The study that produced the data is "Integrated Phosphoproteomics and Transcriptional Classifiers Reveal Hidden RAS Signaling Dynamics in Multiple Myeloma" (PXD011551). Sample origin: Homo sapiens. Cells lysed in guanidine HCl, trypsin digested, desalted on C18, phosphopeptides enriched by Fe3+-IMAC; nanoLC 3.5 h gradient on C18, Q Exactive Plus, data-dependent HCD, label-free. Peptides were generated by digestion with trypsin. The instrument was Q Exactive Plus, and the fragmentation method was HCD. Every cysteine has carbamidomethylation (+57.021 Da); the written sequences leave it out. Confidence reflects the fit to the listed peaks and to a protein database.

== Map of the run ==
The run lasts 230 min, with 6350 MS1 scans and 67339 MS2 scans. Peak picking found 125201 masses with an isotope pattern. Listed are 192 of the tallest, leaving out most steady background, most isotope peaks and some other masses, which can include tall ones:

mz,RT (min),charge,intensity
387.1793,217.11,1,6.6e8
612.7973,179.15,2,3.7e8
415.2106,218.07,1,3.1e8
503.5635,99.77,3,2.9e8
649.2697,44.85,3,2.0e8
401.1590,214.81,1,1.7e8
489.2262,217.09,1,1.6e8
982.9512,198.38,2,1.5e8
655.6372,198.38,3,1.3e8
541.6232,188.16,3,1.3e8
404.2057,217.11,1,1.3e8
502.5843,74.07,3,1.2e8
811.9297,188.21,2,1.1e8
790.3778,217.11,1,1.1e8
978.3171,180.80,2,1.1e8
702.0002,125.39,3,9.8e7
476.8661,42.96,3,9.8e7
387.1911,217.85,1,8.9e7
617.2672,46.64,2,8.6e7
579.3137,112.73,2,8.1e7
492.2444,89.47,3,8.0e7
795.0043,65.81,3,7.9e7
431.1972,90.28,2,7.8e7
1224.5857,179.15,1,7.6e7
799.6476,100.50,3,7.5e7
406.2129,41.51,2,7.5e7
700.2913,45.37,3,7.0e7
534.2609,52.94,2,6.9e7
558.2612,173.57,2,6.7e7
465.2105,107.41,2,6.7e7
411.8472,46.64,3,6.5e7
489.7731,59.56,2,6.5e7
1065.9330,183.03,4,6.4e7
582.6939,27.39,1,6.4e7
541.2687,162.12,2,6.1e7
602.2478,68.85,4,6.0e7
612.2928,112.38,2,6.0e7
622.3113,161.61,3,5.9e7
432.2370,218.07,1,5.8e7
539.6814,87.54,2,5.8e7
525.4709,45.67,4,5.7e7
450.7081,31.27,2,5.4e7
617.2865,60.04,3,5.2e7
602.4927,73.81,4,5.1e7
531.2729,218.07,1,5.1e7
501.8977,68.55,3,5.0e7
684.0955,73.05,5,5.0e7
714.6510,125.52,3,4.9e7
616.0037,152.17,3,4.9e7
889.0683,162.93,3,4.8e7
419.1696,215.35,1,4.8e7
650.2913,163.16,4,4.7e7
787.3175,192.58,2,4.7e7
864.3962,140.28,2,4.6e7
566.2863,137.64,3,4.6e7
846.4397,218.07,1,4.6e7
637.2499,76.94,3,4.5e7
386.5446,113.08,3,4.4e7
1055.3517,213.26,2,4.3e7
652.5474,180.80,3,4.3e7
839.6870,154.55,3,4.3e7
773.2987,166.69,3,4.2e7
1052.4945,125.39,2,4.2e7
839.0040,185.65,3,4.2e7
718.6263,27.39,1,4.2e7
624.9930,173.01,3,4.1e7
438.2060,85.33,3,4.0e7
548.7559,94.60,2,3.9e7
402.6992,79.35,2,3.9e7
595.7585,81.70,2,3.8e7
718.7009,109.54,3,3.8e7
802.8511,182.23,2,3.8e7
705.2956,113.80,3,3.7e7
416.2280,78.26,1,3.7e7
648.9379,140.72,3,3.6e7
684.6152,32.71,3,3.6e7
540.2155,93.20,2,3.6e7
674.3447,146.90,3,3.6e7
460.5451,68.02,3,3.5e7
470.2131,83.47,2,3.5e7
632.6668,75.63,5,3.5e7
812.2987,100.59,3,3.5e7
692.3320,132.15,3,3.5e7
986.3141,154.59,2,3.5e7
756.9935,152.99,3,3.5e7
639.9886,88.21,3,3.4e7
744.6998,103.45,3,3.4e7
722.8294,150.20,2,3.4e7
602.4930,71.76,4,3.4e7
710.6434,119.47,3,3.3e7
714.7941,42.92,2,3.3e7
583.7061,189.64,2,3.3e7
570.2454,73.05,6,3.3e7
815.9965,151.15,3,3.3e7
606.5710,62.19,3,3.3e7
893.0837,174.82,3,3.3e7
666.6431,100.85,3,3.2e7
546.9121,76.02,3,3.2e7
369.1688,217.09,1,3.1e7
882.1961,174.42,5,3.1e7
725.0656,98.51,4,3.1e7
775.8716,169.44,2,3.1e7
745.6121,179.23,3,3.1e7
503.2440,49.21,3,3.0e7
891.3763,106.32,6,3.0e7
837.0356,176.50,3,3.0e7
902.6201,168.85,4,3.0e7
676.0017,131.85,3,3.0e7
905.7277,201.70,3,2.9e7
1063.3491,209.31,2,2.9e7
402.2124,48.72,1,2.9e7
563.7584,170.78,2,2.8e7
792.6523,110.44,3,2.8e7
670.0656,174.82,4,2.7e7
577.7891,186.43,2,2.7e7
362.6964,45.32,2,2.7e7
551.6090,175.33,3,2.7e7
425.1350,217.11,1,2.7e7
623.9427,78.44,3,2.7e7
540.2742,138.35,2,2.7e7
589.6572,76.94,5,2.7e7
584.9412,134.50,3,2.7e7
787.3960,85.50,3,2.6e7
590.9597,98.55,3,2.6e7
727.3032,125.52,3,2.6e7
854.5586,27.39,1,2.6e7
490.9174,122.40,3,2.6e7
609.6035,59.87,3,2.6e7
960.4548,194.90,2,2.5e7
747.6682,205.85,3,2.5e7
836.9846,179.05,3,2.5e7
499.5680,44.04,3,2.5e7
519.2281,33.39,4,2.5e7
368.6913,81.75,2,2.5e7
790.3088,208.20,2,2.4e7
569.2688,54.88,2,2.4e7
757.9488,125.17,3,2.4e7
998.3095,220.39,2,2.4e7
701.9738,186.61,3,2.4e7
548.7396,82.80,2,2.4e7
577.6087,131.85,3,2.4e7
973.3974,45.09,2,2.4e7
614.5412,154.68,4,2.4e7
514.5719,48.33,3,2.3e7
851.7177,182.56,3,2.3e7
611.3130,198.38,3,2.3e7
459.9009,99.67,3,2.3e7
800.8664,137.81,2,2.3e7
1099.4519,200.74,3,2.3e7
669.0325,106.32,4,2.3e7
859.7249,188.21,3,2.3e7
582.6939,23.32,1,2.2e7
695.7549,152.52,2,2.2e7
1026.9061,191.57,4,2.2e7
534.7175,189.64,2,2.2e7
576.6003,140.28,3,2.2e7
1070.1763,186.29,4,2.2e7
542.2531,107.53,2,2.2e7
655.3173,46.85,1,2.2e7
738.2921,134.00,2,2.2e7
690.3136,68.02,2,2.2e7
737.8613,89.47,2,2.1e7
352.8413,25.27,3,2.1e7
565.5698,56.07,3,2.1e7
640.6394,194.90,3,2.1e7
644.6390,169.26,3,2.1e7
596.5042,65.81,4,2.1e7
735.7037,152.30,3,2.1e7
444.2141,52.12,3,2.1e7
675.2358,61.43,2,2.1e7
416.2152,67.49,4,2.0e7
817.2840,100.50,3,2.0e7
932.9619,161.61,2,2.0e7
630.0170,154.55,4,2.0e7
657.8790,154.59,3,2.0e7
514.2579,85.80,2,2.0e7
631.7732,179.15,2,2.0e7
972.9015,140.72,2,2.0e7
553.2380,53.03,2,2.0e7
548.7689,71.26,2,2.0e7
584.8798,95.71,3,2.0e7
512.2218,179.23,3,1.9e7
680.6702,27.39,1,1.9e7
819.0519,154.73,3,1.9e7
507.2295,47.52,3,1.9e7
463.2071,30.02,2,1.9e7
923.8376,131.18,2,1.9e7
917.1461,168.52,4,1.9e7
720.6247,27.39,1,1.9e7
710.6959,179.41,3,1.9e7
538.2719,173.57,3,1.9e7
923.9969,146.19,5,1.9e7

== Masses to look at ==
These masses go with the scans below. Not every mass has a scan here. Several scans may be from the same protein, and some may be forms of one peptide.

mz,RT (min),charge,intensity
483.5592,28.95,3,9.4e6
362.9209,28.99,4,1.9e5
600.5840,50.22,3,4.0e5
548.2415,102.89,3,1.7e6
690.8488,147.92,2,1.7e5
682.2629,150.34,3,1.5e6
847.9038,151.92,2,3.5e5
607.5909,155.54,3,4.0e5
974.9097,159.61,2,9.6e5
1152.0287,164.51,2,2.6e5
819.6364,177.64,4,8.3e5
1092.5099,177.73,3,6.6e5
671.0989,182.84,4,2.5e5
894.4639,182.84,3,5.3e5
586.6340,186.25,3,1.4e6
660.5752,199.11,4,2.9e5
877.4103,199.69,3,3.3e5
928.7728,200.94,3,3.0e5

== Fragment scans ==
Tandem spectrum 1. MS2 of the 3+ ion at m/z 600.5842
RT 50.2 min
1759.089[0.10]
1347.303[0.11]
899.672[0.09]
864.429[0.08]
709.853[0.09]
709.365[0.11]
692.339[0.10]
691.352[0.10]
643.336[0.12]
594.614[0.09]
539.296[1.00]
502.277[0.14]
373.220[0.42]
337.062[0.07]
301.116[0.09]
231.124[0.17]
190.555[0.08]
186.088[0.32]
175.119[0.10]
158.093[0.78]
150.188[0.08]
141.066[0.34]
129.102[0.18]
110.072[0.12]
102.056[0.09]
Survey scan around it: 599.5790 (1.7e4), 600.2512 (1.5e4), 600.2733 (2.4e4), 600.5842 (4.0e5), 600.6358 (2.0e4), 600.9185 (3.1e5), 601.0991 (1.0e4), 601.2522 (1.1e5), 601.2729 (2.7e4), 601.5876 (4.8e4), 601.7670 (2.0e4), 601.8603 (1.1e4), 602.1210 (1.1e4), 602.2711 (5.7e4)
Assignment: NADS[Phospho]EIKHSTPS[Phospho]PTR (leaning); or NADSEIKHST[Phospho]PS[Phospho]PTR (doubtful); or NADSEIKHS[Phospho]TPS[Phospho]PTR (doubtful)
Matched peaks under the best match:
175.119  y1+ +R
373.220  y3+ +PT
186.088  b2+ +NA
301.116  b3+ +D
539.296  y5-H3PO4+
864.429  y8-H3PO4+
158.093  a2+
102.056  immonium E
110.072  immonium H

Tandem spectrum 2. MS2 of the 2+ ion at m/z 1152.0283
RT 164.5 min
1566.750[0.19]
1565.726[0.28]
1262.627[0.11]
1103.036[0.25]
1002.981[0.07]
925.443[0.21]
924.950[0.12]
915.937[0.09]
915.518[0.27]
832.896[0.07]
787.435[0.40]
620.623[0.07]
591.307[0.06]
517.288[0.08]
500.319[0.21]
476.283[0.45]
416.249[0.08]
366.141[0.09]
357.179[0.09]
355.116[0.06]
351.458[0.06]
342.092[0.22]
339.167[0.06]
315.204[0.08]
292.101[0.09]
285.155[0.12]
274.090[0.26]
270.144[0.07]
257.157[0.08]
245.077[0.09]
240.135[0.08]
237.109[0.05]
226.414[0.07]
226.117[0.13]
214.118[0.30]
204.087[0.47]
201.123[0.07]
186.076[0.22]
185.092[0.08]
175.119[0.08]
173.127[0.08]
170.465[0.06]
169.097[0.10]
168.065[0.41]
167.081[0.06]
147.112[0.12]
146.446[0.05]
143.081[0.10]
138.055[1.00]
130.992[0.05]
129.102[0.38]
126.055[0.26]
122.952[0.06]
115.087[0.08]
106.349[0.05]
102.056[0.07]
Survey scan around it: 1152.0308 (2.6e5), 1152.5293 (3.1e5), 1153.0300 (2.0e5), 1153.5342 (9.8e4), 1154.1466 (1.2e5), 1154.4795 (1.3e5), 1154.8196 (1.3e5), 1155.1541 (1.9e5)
Assignment: SISS[Phospho]PSVSSETMDKPVDLSTR (leaning); or SIS[Phospho]SPSVSSETMDKPVDLSTR (doubtful)
Matched peaks under the best match:
175.119  y1+ +R
476.283  y4+ +LST
591.307  y5+ +D
787.435  y7+ +PV
915.518  y8+ +K
1262.627  y11+ +TMD
1565.726  y14+ +SSE
832.896  y15++ +V
924.950  y17++ +PS
201.123  b2+ +SI
915.937  y17-H2O++
1002.981  y19-H3PO4++
270.144  b3-H2O+
357.179  b4-H3PO4+
173.127  a2+
1103.036  precursor-H3PO4++
102.056  immonium E

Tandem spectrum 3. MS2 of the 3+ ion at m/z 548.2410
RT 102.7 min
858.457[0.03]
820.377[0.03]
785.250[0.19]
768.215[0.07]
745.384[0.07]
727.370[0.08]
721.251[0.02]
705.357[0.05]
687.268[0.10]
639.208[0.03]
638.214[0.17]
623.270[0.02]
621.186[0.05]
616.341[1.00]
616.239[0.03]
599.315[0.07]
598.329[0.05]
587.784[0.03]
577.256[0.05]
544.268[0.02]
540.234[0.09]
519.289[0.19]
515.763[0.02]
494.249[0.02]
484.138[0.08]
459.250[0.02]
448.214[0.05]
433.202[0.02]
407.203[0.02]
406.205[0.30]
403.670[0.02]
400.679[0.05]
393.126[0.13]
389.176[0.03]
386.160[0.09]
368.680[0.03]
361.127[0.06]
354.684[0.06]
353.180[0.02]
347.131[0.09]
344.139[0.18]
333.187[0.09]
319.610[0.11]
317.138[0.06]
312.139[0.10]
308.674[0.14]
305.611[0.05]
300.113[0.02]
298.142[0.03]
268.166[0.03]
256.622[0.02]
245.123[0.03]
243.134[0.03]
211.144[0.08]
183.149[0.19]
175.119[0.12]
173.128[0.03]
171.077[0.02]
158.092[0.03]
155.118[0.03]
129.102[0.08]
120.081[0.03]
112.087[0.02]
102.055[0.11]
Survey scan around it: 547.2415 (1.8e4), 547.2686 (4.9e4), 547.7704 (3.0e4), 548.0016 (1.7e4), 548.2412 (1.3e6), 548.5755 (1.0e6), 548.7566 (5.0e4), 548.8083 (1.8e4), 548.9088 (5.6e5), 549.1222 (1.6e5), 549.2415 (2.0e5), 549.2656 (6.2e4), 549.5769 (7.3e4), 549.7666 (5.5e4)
Assignment: CRS[Phospho]PGM[Oxidation]LEPLGSSR (confident)
Matched peaks:
175.119  y1+ +R
406.205  y4+ +GSS
519.289  y5+ +L
616.341  y6+ +P
308.674  y6++
745.384  y7+ +E
317.138  b2+ +CR
484.138  b3+ +S[Phospho]
638.214  b5+ +PG
319.610  b5++
785.250  b6+ +M[Oxidation]
393.126  b6++
158.092  y1-NH3+
245.123  y2-NH3+
389.176  y4-NH3+
598.329  y6-H2O+
599.315  y6-NH3+
727.370  y7-H2O+
494.249  y9-H2O++
300.113  b2-NH3+
386.160  b3-H3PO4+
540.234  b5-H3PO4+
621.186  b5-NH3+
687.268  b6-H3PO4+
721.251  b6-CH4SO+
768.215  b6-NH3+
344.139  b6-H3PO4++
400.679  b7-H3PO4++
183.149  int PL-CO
211.144  int PL
243.134  int LE
268.166  int PLG
102.055  immonium E
112.087  immonium R-NH3

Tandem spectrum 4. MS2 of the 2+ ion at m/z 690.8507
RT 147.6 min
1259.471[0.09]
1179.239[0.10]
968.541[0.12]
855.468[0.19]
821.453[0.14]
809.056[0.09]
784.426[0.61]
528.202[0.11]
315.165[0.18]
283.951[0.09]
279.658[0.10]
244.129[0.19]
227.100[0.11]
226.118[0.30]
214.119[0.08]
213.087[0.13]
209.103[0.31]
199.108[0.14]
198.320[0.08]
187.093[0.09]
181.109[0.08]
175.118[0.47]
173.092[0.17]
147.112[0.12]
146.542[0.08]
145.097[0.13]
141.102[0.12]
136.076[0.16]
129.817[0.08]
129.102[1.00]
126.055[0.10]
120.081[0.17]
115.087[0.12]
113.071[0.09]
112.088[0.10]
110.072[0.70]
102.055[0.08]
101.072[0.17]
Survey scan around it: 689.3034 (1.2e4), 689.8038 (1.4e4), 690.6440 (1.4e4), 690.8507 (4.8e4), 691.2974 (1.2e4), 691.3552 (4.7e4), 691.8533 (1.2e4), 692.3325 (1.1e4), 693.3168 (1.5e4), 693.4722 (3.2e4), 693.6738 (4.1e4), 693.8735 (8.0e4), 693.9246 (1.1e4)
Assignment: TAAALAPAS[Phospho]LTSAR (tentative); or TAAALAPASLT[Phospho]SAR (doubtful); or TAAALAPASLTS[Phospho]AR (doubtful)
Matched peaks under the best match:
175.118  y1+ +R
173.092  b2+ +TA
244.129  b3+ +A
315.165  b4+ +A
784.426  y8-H3PO4+
855.468  y9-H3PO4+
968.541  y10-H3PO4+
226.118  b3-H2O+
145.097  a2+
214.119  int AAA
112.088  immonium R-NH3

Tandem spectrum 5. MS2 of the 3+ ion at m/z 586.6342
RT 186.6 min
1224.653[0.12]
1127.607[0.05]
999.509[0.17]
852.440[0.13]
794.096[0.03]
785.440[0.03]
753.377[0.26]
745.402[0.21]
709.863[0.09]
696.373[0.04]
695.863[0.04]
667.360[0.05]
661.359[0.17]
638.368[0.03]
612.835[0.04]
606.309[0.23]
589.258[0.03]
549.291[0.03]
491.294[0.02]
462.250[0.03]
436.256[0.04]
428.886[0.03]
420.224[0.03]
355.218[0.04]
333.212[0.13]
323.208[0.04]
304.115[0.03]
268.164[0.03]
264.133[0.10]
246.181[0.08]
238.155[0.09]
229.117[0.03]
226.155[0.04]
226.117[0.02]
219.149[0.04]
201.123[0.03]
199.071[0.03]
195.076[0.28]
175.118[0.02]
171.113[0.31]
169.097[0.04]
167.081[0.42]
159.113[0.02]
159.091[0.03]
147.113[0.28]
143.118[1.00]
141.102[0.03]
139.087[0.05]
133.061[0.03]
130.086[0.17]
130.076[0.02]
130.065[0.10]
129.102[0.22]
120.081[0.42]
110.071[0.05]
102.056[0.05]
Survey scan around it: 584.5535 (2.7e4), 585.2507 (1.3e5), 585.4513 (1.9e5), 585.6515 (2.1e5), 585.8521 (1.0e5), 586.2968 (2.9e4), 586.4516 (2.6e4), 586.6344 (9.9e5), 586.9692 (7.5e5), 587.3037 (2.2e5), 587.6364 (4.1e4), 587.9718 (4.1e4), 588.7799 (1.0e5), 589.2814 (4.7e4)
Assignment: AVVS[Phospho]PPKFVFGSESVK (confident)
Matched peaks:
147.113  y1+ +K
246.181  y2+ +V
333.212  y3+ +S
462.250  y4+ +E
549.291  y5+ +S
606.309  y6+ +G
753.377  y7+ +F
852.440  y8+ +V
999.509  y9+ +F
1127.607  y10+ +K
1224.653  y11+ +P
612.835  y11++
661.359  y12++ +P
171.113  b2+ +AV
129.102  y1-H2O+
130.086  y1-NH3+
695.863  y13-H3PO4++
745.402  y14-H3PO4++
436.256  b5-H3PO4+
143.118  a2+
226.155  int PK
304.115  int SES
323.208  int PPK
102.056  immonium E
120.081  immonium F

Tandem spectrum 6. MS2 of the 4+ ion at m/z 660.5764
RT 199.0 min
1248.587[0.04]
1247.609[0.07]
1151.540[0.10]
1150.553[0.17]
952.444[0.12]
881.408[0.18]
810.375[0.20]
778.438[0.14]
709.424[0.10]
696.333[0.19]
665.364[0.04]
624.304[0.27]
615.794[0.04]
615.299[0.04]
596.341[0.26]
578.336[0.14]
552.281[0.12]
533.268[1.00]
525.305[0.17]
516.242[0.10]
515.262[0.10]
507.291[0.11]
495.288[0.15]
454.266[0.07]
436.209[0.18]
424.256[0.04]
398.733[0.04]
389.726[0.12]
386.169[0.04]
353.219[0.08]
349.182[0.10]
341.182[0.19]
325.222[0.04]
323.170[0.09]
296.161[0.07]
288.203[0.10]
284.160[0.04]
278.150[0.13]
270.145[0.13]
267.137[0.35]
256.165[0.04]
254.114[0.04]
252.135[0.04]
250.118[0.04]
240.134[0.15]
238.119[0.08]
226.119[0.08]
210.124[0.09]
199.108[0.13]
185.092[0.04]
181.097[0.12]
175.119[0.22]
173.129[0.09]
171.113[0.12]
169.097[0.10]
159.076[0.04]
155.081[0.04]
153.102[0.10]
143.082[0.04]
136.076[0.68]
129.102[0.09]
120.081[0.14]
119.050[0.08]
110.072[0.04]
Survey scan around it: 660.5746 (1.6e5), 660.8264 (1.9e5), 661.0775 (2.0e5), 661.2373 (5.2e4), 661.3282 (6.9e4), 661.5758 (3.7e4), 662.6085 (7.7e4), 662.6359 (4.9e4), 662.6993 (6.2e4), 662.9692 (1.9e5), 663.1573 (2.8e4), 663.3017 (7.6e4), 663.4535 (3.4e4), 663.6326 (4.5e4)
Assignment: TPAALAALS[Phospho]LTGSGTPPTAANYPSSSR (tentative); or TPAALAALSLTGSGT[Phospho]PPTAANYPSSSR (doubtful); or TPAALAALSLTGS[Phospho]GTPPTAANYPSSSR (doubtful); or TPAALAALSLT[Phospho]GSGTPPTAANYPSSSR (doubtful)
Matched peaks under the best match:
175.119  y1+ +R
349.182  y3+ +SS
436.209  y4+ +S
533.268  y5+ +P
267.137  y5++
696.333  y6+ +Y
810.375  y7+ +N
881.408  y8+ +A
952.444  y9+ +A
1150.553  y11+ +PT
1247.609  y12+ +P
624.304  y12++
199.108  b2+ +TP
270.145  b3+ +A
341.182  b4+ +A
454.266  b5+ +L
525.305  b6+ +A
596.341  b7+ +A
709.424  b8+ +L
515.262  y5-H2O+
516.242  y5-NH3+
615.299  y12-H2O++
615.794  y12-NH3++
181.097  b2-H2O+
252.135  b3-H2O+
323.170  b4-H2O+
507.291  b6-H2O+
578.336  b7-H2O+
778.438  b9-H3PO4+
171.113  a2+
143.082  int AA
159.076  int TG
169.097  int PA
185.092  int PS
240.134  int PAA
256.165  int AAL
278.150  int TPP-H2O
296.161  int TPP
353.219  int PAAL
424.256  int PAALA
552.281  int PPTAAN
136.076  immonium Y

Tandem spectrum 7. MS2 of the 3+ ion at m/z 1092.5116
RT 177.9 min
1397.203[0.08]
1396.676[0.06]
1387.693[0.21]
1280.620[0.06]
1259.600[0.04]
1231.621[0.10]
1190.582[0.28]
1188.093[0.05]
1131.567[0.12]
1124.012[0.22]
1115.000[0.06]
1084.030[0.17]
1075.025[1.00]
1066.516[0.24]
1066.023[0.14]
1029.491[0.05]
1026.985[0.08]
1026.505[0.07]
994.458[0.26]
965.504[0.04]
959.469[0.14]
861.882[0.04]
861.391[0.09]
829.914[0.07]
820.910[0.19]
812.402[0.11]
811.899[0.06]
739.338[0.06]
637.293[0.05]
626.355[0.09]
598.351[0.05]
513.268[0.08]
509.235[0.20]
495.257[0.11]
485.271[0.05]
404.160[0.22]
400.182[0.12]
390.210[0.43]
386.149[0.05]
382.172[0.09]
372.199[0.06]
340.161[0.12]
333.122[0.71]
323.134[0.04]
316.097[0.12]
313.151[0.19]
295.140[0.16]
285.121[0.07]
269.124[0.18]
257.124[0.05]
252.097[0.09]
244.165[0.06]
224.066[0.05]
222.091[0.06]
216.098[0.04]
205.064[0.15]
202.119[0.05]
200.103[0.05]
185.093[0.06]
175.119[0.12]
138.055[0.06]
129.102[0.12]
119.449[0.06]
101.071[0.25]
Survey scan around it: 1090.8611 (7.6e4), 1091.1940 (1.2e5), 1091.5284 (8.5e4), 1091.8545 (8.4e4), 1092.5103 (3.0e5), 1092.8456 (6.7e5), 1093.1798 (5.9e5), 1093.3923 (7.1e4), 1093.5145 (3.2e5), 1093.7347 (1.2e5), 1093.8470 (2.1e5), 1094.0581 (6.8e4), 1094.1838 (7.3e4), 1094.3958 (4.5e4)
Assignment: M[Oxidation]GQAPSQSLLPPAQDQPRS[Phospho]PVPSAFSDQSR (confident)
Matched peaks:
175.119  y1+ +R
390.210  y3+ +QS
739.338  y6+ +FSD
994.458  y9+ +PSA
1190.582  y11+ +PV
1124.012  y20++
1280.620  y23++ +SLL
205.064  b2+ +M[Oxidation]G
333.122  b3+ +Q
404.160  b4+ +A
372.199  y3-H2O+
1259.600  y12-H3PO4+
820.910  y15-H3PO4++
861.391  y15-NH3++
1026.505  y19-H3PO4++
1075.025  y20-H3PO4++
1115.000  y20-H2O++
1131.567  y21-H3PO4++
1231.621  y23-H3PO4++
1387.693  y26-H3PO4++
269.124  b3-CH4SO+
316.097  b3-NH3+
340.161  b4-CH4SO+
386.149  b4-H2O+
965.504  b10-CH4SO+
185.093  int PS
200.103  int QA
216.098  int SQ
257.124  int GQA
295.140  int PSQ-H2O
313.151  int PSQ
400.182  int PSQS
509.235  int PPAQD
513.268  int PSQSL
626.355  int PSQSLL
637.293  int PPAQDQ
101.071  immonium Q

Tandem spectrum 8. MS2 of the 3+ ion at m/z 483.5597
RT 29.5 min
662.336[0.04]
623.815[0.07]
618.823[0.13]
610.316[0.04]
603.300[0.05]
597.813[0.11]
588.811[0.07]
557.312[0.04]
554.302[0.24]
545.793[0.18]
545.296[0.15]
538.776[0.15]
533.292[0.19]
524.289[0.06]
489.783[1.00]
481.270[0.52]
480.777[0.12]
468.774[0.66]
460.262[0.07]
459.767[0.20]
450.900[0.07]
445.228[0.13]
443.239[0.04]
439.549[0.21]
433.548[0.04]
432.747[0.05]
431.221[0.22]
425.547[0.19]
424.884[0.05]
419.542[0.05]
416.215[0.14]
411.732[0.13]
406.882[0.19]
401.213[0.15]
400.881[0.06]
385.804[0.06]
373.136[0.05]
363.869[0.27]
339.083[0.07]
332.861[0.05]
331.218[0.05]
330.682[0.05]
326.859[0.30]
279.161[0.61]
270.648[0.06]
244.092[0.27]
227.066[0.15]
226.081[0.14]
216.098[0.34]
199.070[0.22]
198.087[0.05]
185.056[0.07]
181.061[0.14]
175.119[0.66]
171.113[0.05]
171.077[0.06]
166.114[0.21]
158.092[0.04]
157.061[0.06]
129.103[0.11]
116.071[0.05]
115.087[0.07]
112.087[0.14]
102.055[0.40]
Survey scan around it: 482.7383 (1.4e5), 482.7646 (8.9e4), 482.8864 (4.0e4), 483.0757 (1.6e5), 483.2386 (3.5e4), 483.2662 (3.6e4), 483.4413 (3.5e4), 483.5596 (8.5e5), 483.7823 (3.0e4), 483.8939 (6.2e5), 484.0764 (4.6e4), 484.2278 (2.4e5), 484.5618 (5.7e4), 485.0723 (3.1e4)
Assignment: NEEPVRS[Phospho]PERR (confident)
Matched peaks:
175.119  y1+ +R
331.218  y2+ +R
166.114  y2++
460.262  y3+ +E
557.312  y4+ +P
279.161  y4++
538.776  y8++
603.300  y9++ +E
244.092  b2+ +NE
373.136  b3+ +E
158.092  y1-NH3+
443.239  y3-NH3+
270.648  y4-NH3++
489.783  y8-H3PO4++
554.302  y9-H3PO4++
618.823  y10-H3PO4++
226.081  b2-H2O+
227.066  b2-NH3+
216.098  a2+
450.900  precursor-H3PO4+++
102.055  immonium E
112.087  immonium R-NH3

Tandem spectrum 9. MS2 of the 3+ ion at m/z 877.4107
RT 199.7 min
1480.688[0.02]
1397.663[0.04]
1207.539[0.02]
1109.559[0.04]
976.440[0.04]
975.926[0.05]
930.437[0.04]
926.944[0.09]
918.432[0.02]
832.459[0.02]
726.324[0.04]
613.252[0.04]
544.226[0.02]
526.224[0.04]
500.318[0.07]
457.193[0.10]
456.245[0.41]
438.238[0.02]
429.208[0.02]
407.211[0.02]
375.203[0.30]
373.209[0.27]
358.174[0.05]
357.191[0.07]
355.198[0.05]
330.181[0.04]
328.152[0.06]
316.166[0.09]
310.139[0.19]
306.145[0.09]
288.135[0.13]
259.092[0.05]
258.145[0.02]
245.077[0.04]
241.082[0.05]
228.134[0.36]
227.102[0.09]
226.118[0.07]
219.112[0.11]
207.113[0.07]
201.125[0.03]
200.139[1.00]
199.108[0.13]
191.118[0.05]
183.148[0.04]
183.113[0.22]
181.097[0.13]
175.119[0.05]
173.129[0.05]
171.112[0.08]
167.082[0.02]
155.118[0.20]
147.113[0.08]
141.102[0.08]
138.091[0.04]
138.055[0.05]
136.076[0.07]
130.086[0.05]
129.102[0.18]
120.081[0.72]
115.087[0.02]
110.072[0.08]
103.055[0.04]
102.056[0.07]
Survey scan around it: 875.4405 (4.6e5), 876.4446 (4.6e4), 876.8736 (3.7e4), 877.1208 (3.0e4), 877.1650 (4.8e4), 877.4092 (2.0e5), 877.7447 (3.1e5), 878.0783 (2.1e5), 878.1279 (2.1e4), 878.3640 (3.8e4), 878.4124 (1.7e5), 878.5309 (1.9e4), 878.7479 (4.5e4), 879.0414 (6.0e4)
Assignment: NLFASFPTEESSINYTFKT[Phospho]PEK (fairly confident)
Matched peaks:
147.113  y1+ +K
373.209  y3+ +PE
930.437  y7+
1207.539  y9+ +NY
228.134  b2+ +NL
375.203  b3+ +F
129.102  y1-H2O+
130.086  y1-NH3+
258.145  y2-H2O+
355.198  y3-H2O+
456.245  y4-H3PO4+
832.459  y7-H3PO4+
1109.559  y9-H3PO4+
926.944  y16-H3PO4++
357.191  b3-H2O+
358.174  b3-NH3+
200.139  a2+
171.112  int PT-CO
173.129  int SI-CO
181.097  int PT-H2O
183.113  int SI-H2O
191.118  int FA-CO
199.108  int PT
201.125  int SI
219.112  int FA
227.102  int PE
241.082  int EE-H2O
259.092  int EE
288.135  int FAS-H2O
306.145  int FAS
310.139  int PTE-H2O
328.152  int PTE
457.193  int PTEE
544.226  int PTEES
102.056  immonium E
120.081  immonium F
136.076  immonium Y

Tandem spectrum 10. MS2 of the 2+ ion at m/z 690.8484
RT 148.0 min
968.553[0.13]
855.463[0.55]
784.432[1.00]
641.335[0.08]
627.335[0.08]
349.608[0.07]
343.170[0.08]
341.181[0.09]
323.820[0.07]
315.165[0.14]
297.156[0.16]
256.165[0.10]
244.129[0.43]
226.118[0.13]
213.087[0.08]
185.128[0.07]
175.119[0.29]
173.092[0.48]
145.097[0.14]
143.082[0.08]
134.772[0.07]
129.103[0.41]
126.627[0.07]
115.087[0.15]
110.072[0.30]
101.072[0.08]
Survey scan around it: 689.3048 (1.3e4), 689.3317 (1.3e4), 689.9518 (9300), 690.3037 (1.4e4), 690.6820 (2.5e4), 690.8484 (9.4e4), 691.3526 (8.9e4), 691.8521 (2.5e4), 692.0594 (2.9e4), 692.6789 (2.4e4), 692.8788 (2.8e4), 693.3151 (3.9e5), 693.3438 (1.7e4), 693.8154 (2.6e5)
Assignment: TAAALAPAS[Phospho]LTSAR (tentative); or TAAALAPASLT[Phospho]SAR (doubtful)
Matched peaks under the best match:
175.119  y1+ +R
173.092  b2+ +TA
244.129  b3+ +A
315.165  b4+ +A
784.432  y8-H3PO4+
855.463  y9-H3PO4+
968.553  y10-H3PO4+
226.118  b3-H2O+
297.156  b4-H2O+
145.097  a2+
115.087  int AA-CO
143.082  int AA
185.128  int AL
256.165  int AAL

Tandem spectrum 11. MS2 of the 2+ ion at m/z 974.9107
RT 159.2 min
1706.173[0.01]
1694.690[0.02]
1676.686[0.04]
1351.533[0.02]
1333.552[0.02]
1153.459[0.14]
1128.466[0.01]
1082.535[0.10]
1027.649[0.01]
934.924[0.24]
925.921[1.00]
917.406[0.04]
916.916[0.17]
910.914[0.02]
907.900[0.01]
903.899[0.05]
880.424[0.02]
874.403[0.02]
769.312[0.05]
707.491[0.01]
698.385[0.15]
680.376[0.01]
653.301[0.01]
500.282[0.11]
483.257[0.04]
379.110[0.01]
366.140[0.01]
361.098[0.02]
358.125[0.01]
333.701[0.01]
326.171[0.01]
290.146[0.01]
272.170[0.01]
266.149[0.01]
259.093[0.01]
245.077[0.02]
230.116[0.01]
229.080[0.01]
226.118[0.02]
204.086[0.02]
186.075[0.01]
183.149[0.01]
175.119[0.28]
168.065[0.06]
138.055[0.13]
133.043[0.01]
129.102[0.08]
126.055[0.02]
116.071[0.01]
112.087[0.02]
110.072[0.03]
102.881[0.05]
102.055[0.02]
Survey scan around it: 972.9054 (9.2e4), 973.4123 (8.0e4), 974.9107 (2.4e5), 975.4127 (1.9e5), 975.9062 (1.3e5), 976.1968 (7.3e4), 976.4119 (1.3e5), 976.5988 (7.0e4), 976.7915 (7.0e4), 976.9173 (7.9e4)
Assignment: MSCFSRPSMS[Phospho]PTPLDR (leaning); or MSCFSRPS[Phospho]MSPTPLDR (doubtful)
Matched peaks under the best match:
175.119  y1+ +R
290.146  y2+ +D
500.282  y4+ +PL
698.385  y6+ +PT
379.110  b3+ +MSC
769.312  b6+ +FSR
483.257  y4-NH3+
680.376  y6-H2O+
1082.535  y10-H3PO4+
361.098  b3-H2O+
1153.459  b10-H3PO4+
925.921  precursor-H3PO4++
326.171  int PLD
112.087  immonium R-NH3
133.043  immonium C(cam)

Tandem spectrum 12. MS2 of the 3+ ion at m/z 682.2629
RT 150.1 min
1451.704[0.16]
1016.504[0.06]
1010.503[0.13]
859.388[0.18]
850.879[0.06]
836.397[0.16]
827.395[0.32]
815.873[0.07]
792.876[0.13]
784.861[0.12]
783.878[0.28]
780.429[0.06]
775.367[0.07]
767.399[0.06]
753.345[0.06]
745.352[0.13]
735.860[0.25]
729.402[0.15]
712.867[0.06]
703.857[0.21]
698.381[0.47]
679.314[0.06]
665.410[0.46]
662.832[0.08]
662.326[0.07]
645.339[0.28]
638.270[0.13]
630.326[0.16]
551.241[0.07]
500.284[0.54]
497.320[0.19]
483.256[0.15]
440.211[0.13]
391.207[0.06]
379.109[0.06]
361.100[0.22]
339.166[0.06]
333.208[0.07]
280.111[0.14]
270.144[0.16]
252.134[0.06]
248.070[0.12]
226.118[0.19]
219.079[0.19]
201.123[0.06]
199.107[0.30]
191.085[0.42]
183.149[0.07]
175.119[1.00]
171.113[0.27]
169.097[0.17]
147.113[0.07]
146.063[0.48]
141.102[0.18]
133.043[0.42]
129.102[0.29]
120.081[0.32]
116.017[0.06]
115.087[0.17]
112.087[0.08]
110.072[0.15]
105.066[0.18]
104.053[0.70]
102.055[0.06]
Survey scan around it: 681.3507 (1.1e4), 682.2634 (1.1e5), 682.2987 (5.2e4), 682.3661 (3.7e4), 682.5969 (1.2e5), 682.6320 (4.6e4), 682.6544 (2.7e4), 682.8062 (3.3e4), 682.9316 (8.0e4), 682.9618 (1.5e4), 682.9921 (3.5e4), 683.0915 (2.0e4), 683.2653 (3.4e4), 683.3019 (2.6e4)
Assignment: MSCFSRPS[Phospho]M[Oxidation]S[Phospho]PTPLDR (tentative); or MSCFS[Phospho]RPSM[Oxidation]S[Phospho]PTPLDR (doubtful)
Matched peaks under the best match:
175.119  y1+ +R
500.284  y4+ +PLD
698.381  y6+ +PT
219.079  b2+ +MS
379.109  b3+ +C
483.256  y4-NH3+
767.399  y7-H3PO4+
361.100  b3-H2O+
191.085  a2+
391.207  int FSR
551.241  int CFSR
104.053  immonium M
112.087  immonium R-NH3
120.081  immonium F
133.043  immonium C(cam)

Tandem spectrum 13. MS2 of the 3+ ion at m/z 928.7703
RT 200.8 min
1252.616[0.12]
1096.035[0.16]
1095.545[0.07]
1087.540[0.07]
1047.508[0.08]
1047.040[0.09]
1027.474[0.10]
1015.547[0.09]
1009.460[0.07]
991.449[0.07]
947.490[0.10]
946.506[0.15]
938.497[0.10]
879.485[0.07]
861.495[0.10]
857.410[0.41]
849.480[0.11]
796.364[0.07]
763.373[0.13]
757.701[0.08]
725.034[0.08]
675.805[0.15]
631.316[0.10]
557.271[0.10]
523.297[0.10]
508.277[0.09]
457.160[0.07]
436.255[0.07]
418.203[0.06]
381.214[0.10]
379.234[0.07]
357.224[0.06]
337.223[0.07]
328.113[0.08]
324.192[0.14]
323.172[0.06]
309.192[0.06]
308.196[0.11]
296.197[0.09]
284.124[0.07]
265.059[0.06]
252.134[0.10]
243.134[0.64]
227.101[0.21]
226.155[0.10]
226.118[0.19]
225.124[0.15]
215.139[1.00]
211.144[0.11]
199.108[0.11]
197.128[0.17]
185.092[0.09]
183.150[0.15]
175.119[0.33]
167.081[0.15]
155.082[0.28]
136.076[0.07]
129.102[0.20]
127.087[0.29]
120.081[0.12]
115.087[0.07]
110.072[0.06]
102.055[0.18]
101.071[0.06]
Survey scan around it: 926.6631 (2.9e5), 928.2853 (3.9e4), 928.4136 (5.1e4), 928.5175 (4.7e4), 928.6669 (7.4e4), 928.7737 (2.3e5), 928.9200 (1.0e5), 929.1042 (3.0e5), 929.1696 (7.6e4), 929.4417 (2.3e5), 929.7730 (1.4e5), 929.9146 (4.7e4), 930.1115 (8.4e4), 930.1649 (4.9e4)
Assignment: ELVGPPLAETVFT[Phospho]PKTS[Phospho]PENVQDR (leaning); or ELVGPPLAETVFT[Phospho]PKT[Phospho]SPENVQDR (doubtful); or ELVGPPLAET[Phospho]VFTPKTS[Phospho]PENVQDR (doubtful)
Matched peaks under the best match:
175.119  y1+ +R
418.203  y3+ +QD
631.316  y5+ +NV
857.410  y7+ +PE
675.805  y11++
243.134  b2+ +EL
1027.474  y9-H3PO4+
1252.616  y11-H3PO4+
225.124  b2-H2O+
324.192  b3-H2O+
381.214  b4-H2O+
102.055  a1+
215.139  a2+
127.087  int GP-CO
155.082  int GP
183.150  int PL-CO
199.108  int PE-CO
211.144  int PL
226.155  int PK
227.101  int PE
252.134  int GPP
265.059  int S[Phospho]P
308.196  int PPL
379.234  int PPLA
508.277  int PPLAE
101.071  immonium Q
120.081  immonium F

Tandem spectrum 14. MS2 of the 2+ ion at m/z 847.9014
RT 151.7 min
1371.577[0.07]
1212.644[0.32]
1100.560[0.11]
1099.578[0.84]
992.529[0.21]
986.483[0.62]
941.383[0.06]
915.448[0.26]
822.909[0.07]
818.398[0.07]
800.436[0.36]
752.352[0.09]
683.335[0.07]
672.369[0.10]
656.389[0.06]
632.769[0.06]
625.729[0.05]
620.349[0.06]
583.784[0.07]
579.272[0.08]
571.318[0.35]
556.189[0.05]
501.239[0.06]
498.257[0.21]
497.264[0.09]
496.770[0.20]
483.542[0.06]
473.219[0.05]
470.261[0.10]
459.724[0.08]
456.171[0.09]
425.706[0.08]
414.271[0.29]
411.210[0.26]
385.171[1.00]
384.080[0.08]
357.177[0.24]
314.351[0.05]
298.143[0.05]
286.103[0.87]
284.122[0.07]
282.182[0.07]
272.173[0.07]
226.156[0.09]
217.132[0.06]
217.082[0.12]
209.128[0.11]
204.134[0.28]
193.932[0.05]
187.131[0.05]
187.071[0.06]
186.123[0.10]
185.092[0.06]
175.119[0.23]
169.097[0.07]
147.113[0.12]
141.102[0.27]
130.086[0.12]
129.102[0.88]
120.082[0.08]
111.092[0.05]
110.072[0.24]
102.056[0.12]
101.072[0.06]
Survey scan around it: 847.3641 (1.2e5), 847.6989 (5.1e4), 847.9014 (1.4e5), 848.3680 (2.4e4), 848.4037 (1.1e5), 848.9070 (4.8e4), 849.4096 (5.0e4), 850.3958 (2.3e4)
Assignment: TDS[Phospho]VIIADQTPTPTR (confident)
Matched peaks:
175.119  y1+ +R
571.318  y5+
672.369  y6+ +T
800.436  y7+ +Q
915.448  y8+ +D
986.483  y9+ +A
1099.578  y10+ +I
1212.644  y11+ +I
217.082  b2+ +TD
384.080  b3+ +S[Phospho]
286.103  b3-H3PO4+
385.171  b4-H3PO4+
498.257  b5-H3PO4+
187.071  int AD
101.072  immonium Q

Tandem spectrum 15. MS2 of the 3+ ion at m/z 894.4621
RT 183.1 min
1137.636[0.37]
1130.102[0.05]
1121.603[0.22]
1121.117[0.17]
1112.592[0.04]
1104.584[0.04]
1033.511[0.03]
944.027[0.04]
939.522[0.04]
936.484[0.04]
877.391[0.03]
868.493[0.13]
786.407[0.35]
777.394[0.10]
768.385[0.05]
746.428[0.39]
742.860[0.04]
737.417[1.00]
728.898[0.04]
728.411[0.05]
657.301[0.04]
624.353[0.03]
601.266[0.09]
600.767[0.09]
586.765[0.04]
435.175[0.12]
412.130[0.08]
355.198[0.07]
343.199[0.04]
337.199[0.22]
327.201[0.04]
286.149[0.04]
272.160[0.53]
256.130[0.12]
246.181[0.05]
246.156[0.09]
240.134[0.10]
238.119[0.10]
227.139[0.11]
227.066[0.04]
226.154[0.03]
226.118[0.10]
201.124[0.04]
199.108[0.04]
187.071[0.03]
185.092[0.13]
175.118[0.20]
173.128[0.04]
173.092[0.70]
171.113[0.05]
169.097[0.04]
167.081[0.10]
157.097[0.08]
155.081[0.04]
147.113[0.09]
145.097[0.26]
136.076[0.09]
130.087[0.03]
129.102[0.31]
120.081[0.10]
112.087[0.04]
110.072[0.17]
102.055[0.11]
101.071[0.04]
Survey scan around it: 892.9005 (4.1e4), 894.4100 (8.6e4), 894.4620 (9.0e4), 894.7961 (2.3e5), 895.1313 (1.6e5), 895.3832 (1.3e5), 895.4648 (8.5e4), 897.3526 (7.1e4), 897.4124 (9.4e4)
Assignment: TAVAPSAVNLADPRT[Phospho]PTAPAVNLAGAR (fairly confident)
Matched peaks:
175.118  y1+ +R
246.156  y2+ +A
868.493  y9+
1137.636  y12+ +PTA
786.407  y15++ +PRT[Phospho]
173.092  b2+ +TA
272.160  b3+ +V
343.199  b4+ +A
286.149  y3-NH3+
737.417  y15-H3PO4++
777.394  y15-H2O++
1121.117  y23-H3PO4++
155.081  b2-H2O+
145.097  a2+
157.097  int PS-CO
167.081  int PS-H2O
169.097  int AP
171.113  int AV
185.092  int PS
187.071  int AD
199.108  int PT
238.119  int APS-H2O
240.134  int APA
256.130  int APS
327.201  int VNL
355.198  int VAPS
435.175  int PRT[Phospho]
112.087  immonium R-NH3

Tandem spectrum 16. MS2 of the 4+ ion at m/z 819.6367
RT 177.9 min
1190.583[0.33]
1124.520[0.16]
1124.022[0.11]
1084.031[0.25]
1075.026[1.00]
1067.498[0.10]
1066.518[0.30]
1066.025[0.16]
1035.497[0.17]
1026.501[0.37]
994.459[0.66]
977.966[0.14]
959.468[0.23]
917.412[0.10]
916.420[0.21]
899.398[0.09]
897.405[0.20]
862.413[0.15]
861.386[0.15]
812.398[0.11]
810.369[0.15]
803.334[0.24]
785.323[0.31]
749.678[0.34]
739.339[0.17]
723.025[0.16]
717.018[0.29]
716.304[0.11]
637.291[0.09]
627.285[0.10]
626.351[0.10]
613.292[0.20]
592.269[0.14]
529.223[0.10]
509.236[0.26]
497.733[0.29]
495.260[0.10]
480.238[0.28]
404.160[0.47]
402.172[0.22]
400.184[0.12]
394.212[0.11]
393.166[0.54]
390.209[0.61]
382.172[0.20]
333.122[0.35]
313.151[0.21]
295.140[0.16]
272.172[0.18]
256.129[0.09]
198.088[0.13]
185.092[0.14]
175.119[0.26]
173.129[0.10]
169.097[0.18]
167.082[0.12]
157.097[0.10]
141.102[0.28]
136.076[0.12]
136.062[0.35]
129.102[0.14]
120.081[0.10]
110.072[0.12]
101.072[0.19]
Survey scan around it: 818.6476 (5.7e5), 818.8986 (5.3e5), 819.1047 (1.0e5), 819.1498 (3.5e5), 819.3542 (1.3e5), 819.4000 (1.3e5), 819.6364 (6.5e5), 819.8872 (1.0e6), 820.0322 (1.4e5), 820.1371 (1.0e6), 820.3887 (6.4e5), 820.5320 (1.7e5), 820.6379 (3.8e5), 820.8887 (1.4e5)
The same neutral mass as scan 7, in a different charge state and at about the same time. Recurring here: scan 7's b3+, b4+, y1+, y3+, y6+, y9+, y11+ and y20++.
Assignment: M[Oxidation]GQAPSQSLLPPAQDQPRS[Phospho]PVPSAFSDQSR (confident)
Matched peaks:
175.119  y1+ +R
390.209  y3+ +QS
592.269  y5+ +SD
739.339  y6+ +F
810.369  y7+ +A
897.405  y8+ +S
994.459  y9+ +P
497.733  y9++
1190.583  y11+ +PV
1124.022  y20++
749.678  y20+++
333.122  b3+ +M[Oxidation]GQ
404.160  b4+ +A
716.304  b7+ +PSQ
803.334  b8+ +S
916.420  b9+ +L
861.386  y15-NH3++
977.966  y18-H3PO4++
1026.501  y19-H3PO4++
1075.026  y20-H3PO4++
785.323  b8-H2O+
899.398  b9-NH3+
141.102  int AP-CO
157.097  int PS-CO
167.082  int PS-H2O
169.097  int AP
185.092  int PS
256.129  int APS
295.140  int PSQ-H2O
313.151  int PSQ
394.212  int PPAQ
400.184  int PSQS
509.236  int PPAQD
626.351  int PSQSLL
637.291  int PPAQDQ
101.072  immonium Q
120.081  immonium F
1124.520  y20++ iso1

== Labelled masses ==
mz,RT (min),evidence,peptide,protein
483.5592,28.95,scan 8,NEEPVRS[Phospho]PERR,SMARCC1
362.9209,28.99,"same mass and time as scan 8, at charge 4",NEEPVRS[Phospho]PERR,SMARCC1
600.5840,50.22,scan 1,NADS[Phospho]EIKHSTPS[Phospho]PTR (site uncertain),RANBP2
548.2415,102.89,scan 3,CRS[Phospho]PGM[Oxidation]LEPLGSSR,SRRM2
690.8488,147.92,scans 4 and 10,TAAALAPAS[Phospho]LTSAR (site uncertain),SRRM2
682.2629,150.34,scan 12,MSCFSRPS[Phospho]M[Oxidation]S[Phospho]PTPLDR (site uncertain),SRRM2
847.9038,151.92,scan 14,TDS[Phospho]VIIADQTPTPTR,ATF7
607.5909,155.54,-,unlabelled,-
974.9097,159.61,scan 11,MSCFSRPSMS[Phospho]PTPLDR (site uncertain),SRRM2
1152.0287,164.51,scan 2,SISS[Phospho]PSVSSETMDKPVDLSTR (site uncertain),RANBP2
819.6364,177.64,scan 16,M[Oxidation]GQAPSQSLLPPAQDQPRS[Phospho]PVPSAFSDQSR,SRRM2
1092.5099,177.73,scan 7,M[Oxidation]GQAPSQSLLPPAQDQPRS[Phospho]PVPSAFSDQSR,SRRM2
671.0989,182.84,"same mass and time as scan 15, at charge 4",TAVAPSAVNLADPRT[Phospho]PTAPAVNLAGAR,SRRM2
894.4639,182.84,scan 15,TAVAPSAVNLADPRT[Phospho]PTAPAVNLAGAR,SRRM2
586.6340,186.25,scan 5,AVVS[Phospho]PPKFVFGSESVK,RANBP2 (or a close relative)
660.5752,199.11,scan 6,TPAALAALS[Phospho]LTGSGTPPTAANYPSSSR (site uncertain),SRRM2
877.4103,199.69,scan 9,NLFASFPTEESSINYTFKT[Phospho]PEK,RANBP2
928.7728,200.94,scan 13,ELVGPPLAETVFT[Phospho]PKTS[Phospho]PENVQDR (site uncertain),RANBP2

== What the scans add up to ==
- Scans 1, 2, 5, 9 and 13: 5 peptides of E3 SUMO-protein ligase RanBP2 (RANBP2, P49792). These scans cover residues 770-784, 1384-1407, 2507-2522, 2595-2616 and 2802-2822 of its 3224 residues. 1 of the peptides could also come from a close relative.
- Scans 3, 4, 6, 7, 10, 11, 12, 15 and 16: 6 peptides of Serine/arginine repetitive matrix protein 2 (SRRM2, Q9UQ35). These scans cover residues 2114-2143, 2275-2328, 2357-2370 and 2431-2460 of its 2752 residues.